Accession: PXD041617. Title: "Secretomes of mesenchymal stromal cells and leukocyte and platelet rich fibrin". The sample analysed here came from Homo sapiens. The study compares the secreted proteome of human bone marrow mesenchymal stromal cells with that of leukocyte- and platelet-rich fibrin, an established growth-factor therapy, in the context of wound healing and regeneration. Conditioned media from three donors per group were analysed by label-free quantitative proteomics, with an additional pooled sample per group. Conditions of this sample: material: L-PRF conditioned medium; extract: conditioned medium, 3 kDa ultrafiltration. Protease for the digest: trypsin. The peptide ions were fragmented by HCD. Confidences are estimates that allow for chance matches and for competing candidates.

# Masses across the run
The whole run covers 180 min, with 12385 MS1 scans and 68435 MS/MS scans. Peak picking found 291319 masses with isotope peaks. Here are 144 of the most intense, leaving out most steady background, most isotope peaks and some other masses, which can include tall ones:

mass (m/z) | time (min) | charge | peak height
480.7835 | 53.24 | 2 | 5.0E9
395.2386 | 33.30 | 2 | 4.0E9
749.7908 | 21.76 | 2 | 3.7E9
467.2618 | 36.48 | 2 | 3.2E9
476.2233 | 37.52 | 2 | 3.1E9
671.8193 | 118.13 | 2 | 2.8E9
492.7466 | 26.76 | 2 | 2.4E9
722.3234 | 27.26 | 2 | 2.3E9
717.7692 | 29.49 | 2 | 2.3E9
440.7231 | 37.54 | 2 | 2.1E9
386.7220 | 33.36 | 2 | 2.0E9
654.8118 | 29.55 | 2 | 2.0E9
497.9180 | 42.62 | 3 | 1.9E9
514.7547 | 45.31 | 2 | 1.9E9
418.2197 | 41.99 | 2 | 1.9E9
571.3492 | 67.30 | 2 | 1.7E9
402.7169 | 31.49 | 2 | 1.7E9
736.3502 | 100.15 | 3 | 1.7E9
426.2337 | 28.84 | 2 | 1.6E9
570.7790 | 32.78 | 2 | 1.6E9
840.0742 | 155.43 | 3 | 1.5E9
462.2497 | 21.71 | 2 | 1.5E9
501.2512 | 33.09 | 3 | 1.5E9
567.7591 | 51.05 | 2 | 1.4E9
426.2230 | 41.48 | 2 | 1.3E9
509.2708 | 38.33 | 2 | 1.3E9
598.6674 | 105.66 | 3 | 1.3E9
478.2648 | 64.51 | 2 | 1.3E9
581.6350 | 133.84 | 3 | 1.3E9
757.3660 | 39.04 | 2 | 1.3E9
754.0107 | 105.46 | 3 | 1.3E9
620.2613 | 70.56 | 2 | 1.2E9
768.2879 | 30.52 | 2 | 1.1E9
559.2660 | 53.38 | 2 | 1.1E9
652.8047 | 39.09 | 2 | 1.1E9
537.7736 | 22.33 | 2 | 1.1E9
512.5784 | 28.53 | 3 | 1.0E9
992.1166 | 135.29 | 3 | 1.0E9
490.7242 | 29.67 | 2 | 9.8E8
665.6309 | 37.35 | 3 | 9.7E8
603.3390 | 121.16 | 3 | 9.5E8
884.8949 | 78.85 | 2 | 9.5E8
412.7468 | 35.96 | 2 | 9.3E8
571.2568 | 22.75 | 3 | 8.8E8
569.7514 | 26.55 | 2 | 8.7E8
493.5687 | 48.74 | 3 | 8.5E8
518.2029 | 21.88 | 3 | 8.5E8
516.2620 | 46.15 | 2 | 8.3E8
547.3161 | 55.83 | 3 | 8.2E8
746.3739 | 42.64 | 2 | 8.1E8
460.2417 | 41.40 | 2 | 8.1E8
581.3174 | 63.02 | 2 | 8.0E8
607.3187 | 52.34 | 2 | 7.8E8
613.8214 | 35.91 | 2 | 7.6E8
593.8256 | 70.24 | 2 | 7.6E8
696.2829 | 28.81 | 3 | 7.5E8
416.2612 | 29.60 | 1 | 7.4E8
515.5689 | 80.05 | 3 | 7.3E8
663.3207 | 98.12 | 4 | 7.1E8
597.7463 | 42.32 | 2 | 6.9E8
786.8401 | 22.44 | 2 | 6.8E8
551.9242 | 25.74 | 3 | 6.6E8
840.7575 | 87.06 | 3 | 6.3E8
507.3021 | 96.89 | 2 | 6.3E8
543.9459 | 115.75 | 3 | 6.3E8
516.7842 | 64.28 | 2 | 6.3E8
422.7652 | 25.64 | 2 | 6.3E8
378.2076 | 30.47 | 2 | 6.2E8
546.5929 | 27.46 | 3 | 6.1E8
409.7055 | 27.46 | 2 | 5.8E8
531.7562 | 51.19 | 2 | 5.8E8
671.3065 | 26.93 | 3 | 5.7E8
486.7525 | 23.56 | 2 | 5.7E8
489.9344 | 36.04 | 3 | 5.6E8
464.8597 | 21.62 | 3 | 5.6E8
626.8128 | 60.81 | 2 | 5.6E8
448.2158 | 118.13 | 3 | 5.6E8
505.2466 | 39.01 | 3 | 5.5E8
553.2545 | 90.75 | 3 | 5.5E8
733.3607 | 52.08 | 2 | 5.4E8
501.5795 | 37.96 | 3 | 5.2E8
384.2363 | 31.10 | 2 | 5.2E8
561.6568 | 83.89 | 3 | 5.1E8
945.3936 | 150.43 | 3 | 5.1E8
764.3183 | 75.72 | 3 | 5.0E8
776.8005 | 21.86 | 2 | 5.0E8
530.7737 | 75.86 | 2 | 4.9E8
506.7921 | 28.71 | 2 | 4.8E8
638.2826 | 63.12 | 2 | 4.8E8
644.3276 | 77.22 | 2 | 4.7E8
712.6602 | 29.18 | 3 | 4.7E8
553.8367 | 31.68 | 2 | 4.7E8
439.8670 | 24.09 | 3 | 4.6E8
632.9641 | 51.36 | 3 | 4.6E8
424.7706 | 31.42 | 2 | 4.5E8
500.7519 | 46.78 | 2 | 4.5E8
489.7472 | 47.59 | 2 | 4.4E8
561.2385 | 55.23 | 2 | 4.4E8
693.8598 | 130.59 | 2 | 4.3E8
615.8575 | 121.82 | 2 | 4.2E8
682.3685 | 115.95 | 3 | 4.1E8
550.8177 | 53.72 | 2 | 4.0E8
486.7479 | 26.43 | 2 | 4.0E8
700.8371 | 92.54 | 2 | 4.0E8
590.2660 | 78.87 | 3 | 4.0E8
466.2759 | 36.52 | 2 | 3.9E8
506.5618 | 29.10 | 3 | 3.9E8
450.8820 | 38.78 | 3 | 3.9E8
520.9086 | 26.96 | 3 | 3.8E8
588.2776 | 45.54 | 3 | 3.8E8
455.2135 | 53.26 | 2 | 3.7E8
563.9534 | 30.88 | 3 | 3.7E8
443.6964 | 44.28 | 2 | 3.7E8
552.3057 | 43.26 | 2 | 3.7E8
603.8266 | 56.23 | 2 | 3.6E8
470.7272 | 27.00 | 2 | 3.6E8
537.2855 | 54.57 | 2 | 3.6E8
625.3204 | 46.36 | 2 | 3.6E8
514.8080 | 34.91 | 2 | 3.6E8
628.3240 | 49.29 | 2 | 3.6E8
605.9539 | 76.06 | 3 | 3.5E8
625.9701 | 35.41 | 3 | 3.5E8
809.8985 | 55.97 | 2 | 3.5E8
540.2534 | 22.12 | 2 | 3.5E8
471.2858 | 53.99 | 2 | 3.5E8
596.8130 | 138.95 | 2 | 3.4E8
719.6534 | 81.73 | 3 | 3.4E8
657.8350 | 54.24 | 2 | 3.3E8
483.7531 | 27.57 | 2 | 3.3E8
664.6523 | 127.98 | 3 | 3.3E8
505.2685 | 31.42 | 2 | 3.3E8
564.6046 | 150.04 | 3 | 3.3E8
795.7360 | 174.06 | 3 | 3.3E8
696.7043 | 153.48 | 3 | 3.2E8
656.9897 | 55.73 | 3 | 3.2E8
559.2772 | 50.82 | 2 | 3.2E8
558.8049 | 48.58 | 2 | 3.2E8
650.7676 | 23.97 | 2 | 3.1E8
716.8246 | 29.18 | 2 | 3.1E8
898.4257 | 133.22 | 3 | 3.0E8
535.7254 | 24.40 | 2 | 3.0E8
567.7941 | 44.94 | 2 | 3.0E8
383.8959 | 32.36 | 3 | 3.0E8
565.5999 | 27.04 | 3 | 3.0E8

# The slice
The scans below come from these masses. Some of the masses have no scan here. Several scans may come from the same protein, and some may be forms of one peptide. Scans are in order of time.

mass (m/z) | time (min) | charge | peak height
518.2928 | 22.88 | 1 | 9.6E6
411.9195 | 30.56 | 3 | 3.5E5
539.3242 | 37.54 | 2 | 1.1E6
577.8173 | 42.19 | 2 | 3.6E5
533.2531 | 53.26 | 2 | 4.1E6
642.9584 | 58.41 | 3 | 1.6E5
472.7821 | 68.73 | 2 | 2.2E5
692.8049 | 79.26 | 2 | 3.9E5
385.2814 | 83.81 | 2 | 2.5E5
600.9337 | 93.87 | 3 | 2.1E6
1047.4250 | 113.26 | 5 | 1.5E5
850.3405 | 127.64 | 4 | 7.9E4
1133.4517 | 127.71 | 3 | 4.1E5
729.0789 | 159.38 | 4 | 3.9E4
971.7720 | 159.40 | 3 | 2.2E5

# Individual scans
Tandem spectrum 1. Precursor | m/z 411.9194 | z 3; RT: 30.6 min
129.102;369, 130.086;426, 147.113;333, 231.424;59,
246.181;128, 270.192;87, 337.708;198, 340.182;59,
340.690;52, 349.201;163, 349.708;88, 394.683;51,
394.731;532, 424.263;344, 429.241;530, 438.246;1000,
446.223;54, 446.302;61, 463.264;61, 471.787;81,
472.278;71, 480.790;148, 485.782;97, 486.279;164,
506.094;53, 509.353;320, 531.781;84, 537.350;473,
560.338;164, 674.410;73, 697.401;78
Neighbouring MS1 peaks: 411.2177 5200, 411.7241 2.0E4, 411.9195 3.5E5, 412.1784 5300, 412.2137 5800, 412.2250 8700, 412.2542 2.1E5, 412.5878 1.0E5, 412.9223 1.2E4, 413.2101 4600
Interpretation: RLPGLHNSLVK (prob. 99%)
Peaks accounted for:
129.10 y1-H2O+
130.09 y1-NH3+
147.11 y1+
246.18 y2+
270.19 b2+
337.71 b6++
340.69 y6-NH3++
349.20 y6++
394.73 b7++
424.26 b4+
429.24 b8-H2O++
438.25 b8++
446.30 y4+
485.78 b9-H2O++
486.28 b9-NH3++
509.35 a5+
537.35 b5+
560.34 y5+
674.41 b6+
697.40 y6+

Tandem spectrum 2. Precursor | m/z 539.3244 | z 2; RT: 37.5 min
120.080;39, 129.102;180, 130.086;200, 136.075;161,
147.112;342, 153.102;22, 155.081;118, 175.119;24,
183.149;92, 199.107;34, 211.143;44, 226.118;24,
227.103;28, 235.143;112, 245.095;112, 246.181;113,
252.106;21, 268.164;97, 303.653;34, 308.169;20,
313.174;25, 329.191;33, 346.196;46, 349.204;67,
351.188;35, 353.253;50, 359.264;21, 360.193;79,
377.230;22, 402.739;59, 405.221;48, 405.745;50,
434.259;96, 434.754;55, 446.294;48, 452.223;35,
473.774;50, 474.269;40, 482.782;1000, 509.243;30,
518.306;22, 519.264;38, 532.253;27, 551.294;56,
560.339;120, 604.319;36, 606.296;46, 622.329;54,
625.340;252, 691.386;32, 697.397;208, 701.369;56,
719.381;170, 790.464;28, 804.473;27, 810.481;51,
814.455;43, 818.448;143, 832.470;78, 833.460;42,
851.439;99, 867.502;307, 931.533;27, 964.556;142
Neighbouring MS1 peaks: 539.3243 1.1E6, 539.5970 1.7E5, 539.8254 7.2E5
Against scan 1, this peptide measures about 156.10 Da lighter. Shared peaks include scan 1's y1+, y2+, y4+, y5+, y6+ and y6++. Shifted by that mass, divided by the ion's charge: scan 1's b4+ to 268.16 (b3+ here), b6+ to 518.31 (b5+ here), b8++ to 360.19 (b7++ here).
Interpretation: LPGLHNSLVK (prob. 99%)
Peaks accounted for:
129.10 y1-H2O+
130.09 y1-NH3+
147.11 y1+
155.08 internal-PG
183.15 a2+
211.14 b2+
246.18 y2+
252.11 internal-HN
268.16 b3+
308.17 b6-NH3++
349.20 y6++
351.19 b7-H2O++
359.26 y3+
360.19 b7++
405.22 internal-PGLH
405.75 y7++
434.26 y8++
446.29 y4+
452.22 internal-LHNS
473.77 y9-H2O++
474.27 y9-NH3++
482.78 y9++
518.31 b5+
519.26 internal-PGLHN
560.34 y5+
606.30 internal-PGLHNS
691.39 a7+
697.40 y6+
701.37 b7-H2O+
719.38 b7+
804.47 a8+
810.48 y7+
814.46 b8-H2O+
832.47 b8+
867.50 y8+
931.53 b9+
964.56 y9+

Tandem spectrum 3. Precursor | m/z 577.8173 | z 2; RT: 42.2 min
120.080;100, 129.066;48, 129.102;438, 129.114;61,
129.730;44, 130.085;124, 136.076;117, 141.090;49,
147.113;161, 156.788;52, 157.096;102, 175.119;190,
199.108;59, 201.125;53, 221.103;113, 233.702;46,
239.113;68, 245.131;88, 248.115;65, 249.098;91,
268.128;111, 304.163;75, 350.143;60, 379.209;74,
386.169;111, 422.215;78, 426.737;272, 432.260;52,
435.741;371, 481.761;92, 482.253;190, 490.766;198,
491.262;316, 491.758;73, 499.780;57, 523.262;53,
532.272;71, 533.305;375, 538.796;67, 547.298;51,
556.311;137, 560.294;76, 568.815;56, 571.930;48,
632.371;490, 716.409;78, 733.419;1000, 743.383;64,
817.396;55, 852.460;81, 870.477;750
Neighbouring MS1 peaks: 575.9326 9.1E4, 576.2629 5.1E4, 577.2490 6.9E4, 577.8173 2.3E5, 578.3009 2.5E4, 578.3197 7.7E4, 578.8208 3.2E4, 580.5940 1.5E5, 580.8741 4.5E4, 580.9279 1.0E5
Interpretation: [Carbamyl]-IQHTVTASVR (prob. 85%); else another sequence or form (prob. 15%)
Peaks accounted for:
129.10 a1+
129.11 R immonium
157.10 b1+
175.12 y1+
201.13 internal-TV
221.10 internal-HT-H2O
239.11 internal-HT
268.13 b2-NH3+
422.22 b3+
426.74 y8-H2O++
432.26 y4+
435.74 y8++
481.76 b9-H2O++
482.25 b9-NH3++
490.77 b9++
491.26 y9-NH3++
499.78 y9++
523.26 b4+
533.31 y5+
568.82 prec-H2O++
632.37 y6+
733.42 y7+
852.46 y8-H2O+
870.48 y8+

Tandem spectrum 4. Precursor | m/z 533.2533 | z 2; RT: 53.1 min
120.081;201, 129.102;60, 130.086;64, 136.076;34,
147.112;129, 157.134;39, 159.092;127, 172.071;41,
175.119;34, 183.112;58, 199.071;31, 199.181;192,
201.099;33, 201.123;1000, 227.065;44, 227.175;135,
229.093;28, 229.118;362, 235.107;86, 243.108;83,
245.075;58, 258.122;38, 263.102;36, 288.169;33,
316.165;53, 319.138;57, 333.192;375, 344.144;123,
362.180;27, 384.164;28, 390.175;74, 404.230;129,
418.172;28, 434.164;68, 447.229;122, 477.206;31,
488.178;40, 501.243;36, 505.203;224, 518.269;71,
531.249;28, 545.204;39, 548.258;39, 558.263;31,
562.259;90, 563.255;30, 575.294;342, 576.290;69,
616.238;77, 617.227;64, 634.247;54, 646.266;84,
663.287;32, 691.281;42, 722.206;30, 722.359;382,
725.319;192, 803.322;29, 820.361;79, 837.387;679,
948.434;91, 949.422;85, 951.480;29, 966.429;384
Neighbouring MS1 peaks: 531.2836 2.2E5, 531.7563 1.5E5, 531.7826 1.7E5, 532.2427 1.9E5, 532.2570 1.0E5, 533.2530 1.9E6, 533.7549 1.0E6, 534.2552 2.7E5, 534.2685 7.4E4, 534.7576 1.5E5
Interpretation: VEDFGNAWK (prob. 99%)
Peaks accounted for:
120.08 F immonium
129.10 y1-H2O+
130.09 y1-NH3+
147.11 y1+
159.09 W immonium
172.07 internal-GN
201.12 a2+
227.07 internal-ED-H2O
229.12 b2+
235.11 internal-DF-CO
243.11 internal-GNA
245.08 internal-ED
258.12 internal-AW
263.10 internal-DF
316.17 y2-NH3+
319.14 internal-FGN
333.19 y2+
344.14 b3+
390.18 internal-FGNA
404.23 y3+
434.16 internal-DFGN
501.24 y4-NH3+
518.27 y4+
558.26 y5-NH3+
575.29 y5+
722.36 y6+
820.36 y7-NH3+
837.39 y7+
966.43 y8+

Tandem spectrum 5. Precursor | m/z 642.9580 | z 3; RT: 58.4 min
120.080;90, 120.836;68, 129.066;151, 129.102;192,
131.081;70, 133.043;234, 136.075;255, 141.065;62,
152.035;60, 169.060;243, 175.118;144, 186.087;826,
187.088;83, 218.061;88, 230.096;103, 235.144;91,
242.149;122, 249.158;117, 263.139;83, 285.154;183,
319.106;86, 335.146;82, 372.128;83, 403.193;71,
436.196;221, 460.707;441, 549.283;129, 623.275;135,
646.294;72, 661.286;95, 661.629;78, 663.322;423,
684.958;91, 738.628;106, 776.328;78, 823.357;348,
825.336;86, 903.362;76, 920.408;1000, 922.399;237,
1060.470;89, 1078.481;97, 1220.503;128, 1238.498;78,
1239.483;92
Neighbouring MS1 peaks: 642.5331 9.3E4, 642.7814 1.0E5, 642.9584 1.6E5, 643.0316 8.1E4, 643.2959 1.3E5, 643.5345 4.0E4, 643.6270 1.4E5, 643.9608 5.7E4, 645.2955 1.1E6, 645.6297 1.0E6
Interpretation: GQVYLQC[Carbamidomethyl]GTPC[Carbamidomethyl]NLTC[Carbamidomethyl]R (prob. 99%)
Peaks accounted for:
133.04 C(cam) immonium
136.08 Y immonium
169.06 b2-NH3+
175.12 y1+
186.09 b2+
218.06 internal-C[Carbamidomethyl]G
235.14 internal-VY-CO
242.15 internal-LQ
263.14 internal-VY
285.15 b3+
319.11 internal-C[Carbamidomethyl]GT
335.15 y2+
436.20 y3+
460.71 y7++
549.28 y4+
646.29 y5-NH3+
663.32 y5+
823.36 y6+
920.41 y7+
1060.47 y9-H2O+
1078.48 y9+
1220.50 y10-H2O+
1238.50 y10+

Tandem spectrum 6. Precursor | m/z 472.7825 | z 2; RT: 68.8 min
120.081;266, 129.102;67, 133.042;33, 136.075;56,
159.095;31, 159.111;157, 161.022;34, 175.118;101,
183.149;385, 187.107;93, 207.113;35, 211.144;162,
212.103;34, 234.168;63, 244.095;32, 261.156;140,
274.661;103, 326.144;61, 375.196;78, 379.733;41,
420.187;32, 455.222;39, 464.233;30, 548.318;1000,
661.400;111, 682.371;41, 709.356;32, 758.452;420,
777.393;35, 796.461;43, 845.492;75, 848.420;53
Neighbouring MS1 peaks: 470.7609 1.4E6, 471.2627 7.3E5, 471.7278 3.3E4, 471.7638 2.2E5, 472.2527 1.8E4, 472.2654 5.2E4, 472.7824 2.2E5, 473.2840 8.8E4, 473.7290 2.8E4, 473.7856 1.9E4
Interpretation: VSPLPYLR (prob. 99%)
Peaks accounted for:
136.08 Y immonium
159.11 a2+
175.12 y1+
183.15 internal-PL-CO
187.11 b2+
211.14 internal-PL
274.66 y4++
379.73 y6++
548.32 y4+
661.40 y5+
758.45 y6+
845.49 y7+

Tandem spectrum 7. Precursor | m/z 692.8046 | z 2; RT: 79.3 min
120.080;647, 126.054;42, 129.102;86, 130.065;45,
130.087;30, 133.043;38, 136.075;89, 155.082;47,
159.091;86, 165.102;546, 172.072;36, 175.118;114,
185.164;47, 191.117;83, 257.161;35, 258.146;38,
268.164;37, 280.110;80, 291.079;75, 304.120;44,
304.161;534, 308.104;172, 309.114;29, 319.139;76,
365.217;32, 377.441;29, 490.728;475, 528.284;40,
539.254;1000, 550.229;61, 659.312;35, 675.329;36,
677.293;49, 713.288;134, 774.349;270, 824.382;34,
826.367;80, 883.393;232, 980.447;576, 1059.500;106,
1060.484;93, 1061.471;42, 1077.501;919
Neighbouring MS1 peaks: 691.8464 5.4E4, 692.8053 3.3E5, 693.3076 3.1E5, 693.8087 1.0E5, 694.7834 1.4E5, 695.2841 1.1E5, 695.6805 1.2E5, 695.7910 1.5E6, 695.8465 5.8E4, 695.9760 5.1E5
Interpretation: FC[Carbamidomethyl]PPGLYMDER (prob. 99%)
Peaks accounted for:
120.08 F immonium
133.04 C(cam) immonium
136.08 Y immonium
155.08 internal-PG
175.12 y1+
268.16 internal-PGL
280.11 a2+
304.16 y2+
308.10 b2+
365.22 internal-PPGL
490.73 y8++
528.28 internal-PPGLY
539.25 y9++
550.23 y4+
677.29 internal-PGLYMD
713.29 y5+
826.37 y6+
883.39 y7+
980.45 y8+
1059.50 y9-H2O+
1060.48 y9-NH3+
1077.50 y9+

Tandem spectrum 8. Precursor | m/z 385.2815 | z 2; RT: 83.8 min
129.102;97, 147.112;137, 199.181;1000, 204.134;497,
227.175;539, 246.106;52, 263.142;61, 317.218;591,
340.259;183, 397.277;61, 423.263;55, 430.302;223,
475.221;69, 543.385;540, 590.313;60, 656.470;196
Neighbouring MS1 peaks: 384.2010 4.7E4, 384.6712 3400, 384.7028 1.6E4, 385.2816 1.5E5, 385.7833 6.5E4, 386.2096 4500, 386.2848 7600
Interpretation: IILLLGK (prob. 99%)
Peaks accounted for:
129.10 y1-H2O+
147.11 y1+
199.18 a2+
204.13 y2+
227.18 b2+
317.22 y3+
340.26 b3+
397.28 internal-LLLG
430.30 y4+
543.39 y5+
656.47 y6+

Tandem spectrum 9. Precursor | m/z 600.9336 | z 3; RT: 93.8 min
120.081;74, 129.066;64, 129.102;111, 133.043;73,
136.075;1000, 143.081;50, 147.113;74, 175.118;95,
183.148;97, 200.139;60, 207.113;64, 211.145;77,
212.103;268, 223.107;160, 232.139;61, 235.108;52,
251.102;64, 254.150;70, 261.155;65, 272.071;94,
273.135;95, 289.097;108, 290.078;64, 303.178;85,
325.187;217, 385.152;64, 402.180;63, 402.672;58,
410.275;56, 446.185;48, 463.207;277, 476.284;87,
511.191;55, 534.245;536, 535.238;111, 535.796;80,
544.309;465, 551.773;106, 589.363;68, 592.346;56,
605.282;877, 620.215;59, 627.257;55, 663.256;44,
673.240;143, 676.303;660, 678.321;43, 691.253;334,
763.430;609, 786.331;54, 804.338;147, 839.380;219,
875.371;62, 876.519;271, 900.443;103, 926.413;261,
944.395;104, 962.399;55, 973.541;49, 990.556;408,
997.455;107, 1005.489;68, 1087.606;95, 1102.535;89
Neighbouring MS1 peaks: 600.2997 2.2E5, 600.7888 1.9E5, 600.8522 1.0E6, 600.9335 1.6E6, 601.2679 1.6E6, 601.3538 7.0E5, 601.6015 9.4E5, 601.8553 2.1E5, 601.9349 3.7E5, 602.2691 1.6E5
Interpretation: EC[Carbamidomethyl]LC[Carbamidomethyl]GALASYAAAC[Carbamidomethyl]AGR (prob. 99%)
Peaks accounted for:
129.07 internal-GA
133.04 C(cam) immonium
136.08 Y immonium
143.08 internal-AA
175.12 y1+
207.11 internal-YA-CO
223.11 internal-SY-CO
232.14 y2+
235.11 internal-YA
251.10 internal-SY
272.07 b2-H2O+
289.10 internal-C[Carbamidomethyl]GA
290.08 b2+
303.18 y3+
385.15 b3-H2O+
402.18 internal-LC[Carbamidomethyl]GA
446.19 y4-NH3+
463.21 y4+
534.25 y5+
605.28 y6+
620.22 b5+
663.26 a6+
673.24 b6-H2O+
691.25 b6+
786.33 b7-H2O+
804.34 b7+
839.38 y8+
875.37 b8+
926.41 y9+
944.40 b9-H2O+
962.40 b9+
997.46 y10+

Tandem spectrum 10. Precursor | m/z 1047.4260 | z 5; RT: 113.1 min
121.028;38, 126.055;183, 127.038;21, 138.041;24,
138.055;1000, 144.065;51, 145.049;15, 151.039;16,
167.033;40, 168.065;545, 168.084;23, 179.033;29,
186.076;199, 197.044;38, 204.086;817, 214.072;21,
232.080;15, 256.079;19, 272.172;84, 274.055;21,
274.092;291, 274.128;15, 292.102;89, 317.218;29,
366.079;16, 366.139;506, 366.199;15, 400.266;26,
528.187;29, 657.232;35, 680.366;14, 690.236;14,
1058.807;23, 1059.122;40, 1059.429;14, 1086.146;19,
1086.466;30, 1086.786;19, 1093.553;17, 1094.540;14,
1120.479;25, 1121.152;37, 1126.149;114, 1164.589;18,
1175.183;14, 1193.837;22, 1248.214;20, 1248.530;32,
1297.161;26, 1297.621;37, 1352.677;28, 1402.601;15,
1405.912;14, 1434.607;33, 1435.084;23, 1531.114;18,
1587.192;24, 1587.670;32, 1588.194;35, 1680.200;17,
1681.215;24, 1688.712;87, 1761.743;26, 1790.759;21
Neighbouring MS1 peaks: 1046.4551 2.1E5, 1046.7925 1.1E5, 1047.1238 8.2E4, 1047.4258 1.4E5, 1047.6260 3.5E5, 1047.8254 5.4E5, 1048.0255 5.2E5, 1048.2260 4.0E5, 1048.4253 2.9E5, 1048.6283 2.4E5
Interpretation: unknown

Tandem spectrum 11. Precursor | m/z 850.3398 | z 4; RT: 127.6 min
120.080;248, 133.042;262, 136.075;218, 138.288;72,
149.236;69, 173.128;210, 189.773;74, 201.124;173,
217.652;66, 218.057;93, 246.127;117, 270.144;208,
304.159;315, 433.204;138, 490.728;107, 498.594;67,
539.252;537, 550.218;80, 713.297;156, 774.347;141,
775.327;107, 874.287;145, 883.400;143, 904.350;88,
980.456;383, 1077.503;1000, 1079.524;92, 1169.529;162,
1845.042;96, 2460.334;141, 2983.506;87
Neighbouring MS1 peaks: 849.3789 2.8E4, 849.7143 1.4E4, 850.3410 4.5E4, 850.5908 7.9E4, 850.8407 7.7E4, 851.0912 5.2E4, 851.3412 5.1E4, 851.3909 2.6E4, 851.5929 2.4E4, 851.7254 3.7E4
Relative to scan 7, the neutral mass is about 2013.74 Da heavier. The peaks in common include that scan's y2+, y4+, y5+, y7+, y8+, y8++, y9+ and y9++.
Interpretation: SLSYPDEEC[Carbamidomethyl]NEAC[Carbamidomethyl]LEGC[Carbamidomethyl]FC[Carbamidomethyl]PPGLYMDER (prob. 90%)
Peaks accounted for:
120.08 F immonium
133.04 C(cam) immonium
136.08 Y immonium
173.13 a2+
201.12 b2+
218.06 internal-GC[Carbamidomethyl]
270.14 b3-H2O+
304.16 y2+
433.20 b4-H2O+
490.73 y8++
539.25 y9++
550.22 y4+
713.30 y5+
883.40 y7+
980.46 y8+
1077.50 y9+

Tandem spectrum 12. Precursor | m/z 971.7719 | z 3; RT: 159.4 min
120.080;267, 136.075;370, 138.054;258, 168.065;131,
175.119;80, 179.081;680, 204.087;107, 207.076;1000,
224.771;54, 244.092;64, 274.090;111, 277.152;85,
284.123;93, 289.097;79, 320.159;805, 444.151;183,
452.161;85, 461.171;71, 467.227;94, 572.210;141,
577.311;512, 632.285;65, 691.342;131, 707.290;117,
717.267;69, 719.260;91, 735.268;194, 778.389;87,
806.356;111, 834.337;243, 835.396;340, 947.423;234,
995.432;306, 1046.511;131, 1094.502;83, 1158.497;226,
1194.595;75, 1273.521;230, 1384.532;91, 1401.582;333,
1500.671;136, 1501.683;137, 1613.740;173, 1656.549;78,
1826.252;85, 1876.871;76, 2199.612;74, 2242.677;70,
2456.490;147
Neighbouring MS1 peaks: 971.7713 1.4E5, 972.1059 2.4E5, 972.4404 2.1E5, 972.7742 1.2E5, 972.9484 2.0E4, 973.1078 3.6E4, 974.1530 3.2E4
Interpretation: [Carbamyl]-YLFPGEC[Carbamidomethyl]QYVLVQDYC[Carbamidomethyl]GSNPGTFR (prob. 90%)
Peaks accounted for:
120.08 F immonium
136.08 Y immonium
175.12 y1+
179.08 a1+
207.08 b1+
244.09 internal-QD
284.12 internal-PGE
289.10 internal-C[Carbamidomethyl]Q
320.16 b2+
444.15 internal-PGEC[Carbamidomethyl]
452.16 internal-C[Carbamidomethyl]QY
467.23 b3+
572.21 internal-PGEC[Carbamidomethyl]Q
577.31 y5+
691.34 y6+
778.39 y7+
835.40 y8+
995.43 y9+
1158.50 y10+
1273.52 y11+
1401.58 y12+
1500.67 y13+
1501.68 y13+ isotope
1613.74 y14+

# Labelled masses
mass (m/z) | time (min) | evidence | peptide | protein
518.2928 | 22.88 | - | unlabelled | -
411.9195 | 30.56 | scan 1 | RLPGLHNSLVK | VWF
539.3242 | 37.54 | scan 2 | LPGLHNSLVK | VWF
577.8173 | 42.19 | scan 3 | [Carbamyl]-IQHTVTASVR | VWF
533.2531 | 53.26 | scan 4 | VEDFGNAWK | VWF
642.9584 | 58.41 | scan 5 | GQVYLQC[Carbamidomethyl]GTPC[Carbamidomethyl]NLTC[Carbamidomethyl]R | VWF
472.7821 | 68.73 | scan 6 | VSPLPYLR | VWF
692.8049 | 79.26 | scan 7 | FC[Carbamidomethyl]PPGLYMDER | VWF
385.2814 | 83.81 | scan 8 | IILLLGK | VWF (or a close relative)
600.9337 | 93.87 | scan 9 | EC[Carbamidomethyl]LC[Carbamidomethyl]GALASYAAAC[Carbamidomethyl]AGR | VWF
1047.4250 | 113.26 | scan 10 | unlabelled | -
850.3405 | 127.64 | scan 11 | SLSYPDEEC[Carbamidomethyl]NEAC[Carbamidomethyl]LEGC[Carbamidomethyl]FC[Carbamidomethyl]PPGLYMDER | VWF
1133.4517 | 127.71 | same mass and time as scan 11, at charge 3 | SLSYPDEEC[Carbamidomethyl]NEAC[Carbamidomethyl]LEGC[Carbamidomethyl]FC[Carbamidomethyl]PPGLYMDER | VWF
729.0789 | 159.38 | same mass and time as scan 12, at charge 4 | [Carbamyl]-YLFPGEC[Carbamidomethyl]QYVLVQDYC[Carbamidomethyl]GSNPGTFR | VWF
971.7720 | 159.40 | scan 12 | [Carbamyl]-YLFPGEC[Carbamidomethyl]QYVLVQDYC[Carbamidomethyl]GSNPGTFR | VWF

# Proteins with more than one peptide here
- Scans 1, 2, 3, 4, 5, 6, 7, 8, 9, 11 and 12: 11 peptides of von Willebrand factor (VWF, P04275). These scans cover residues 447-457, 482-491, 546-554, 599-606, 620-636, 655-698, 883-906 and 962-968 of its 2813 residues. 1 of the peptides could also come from a close relative.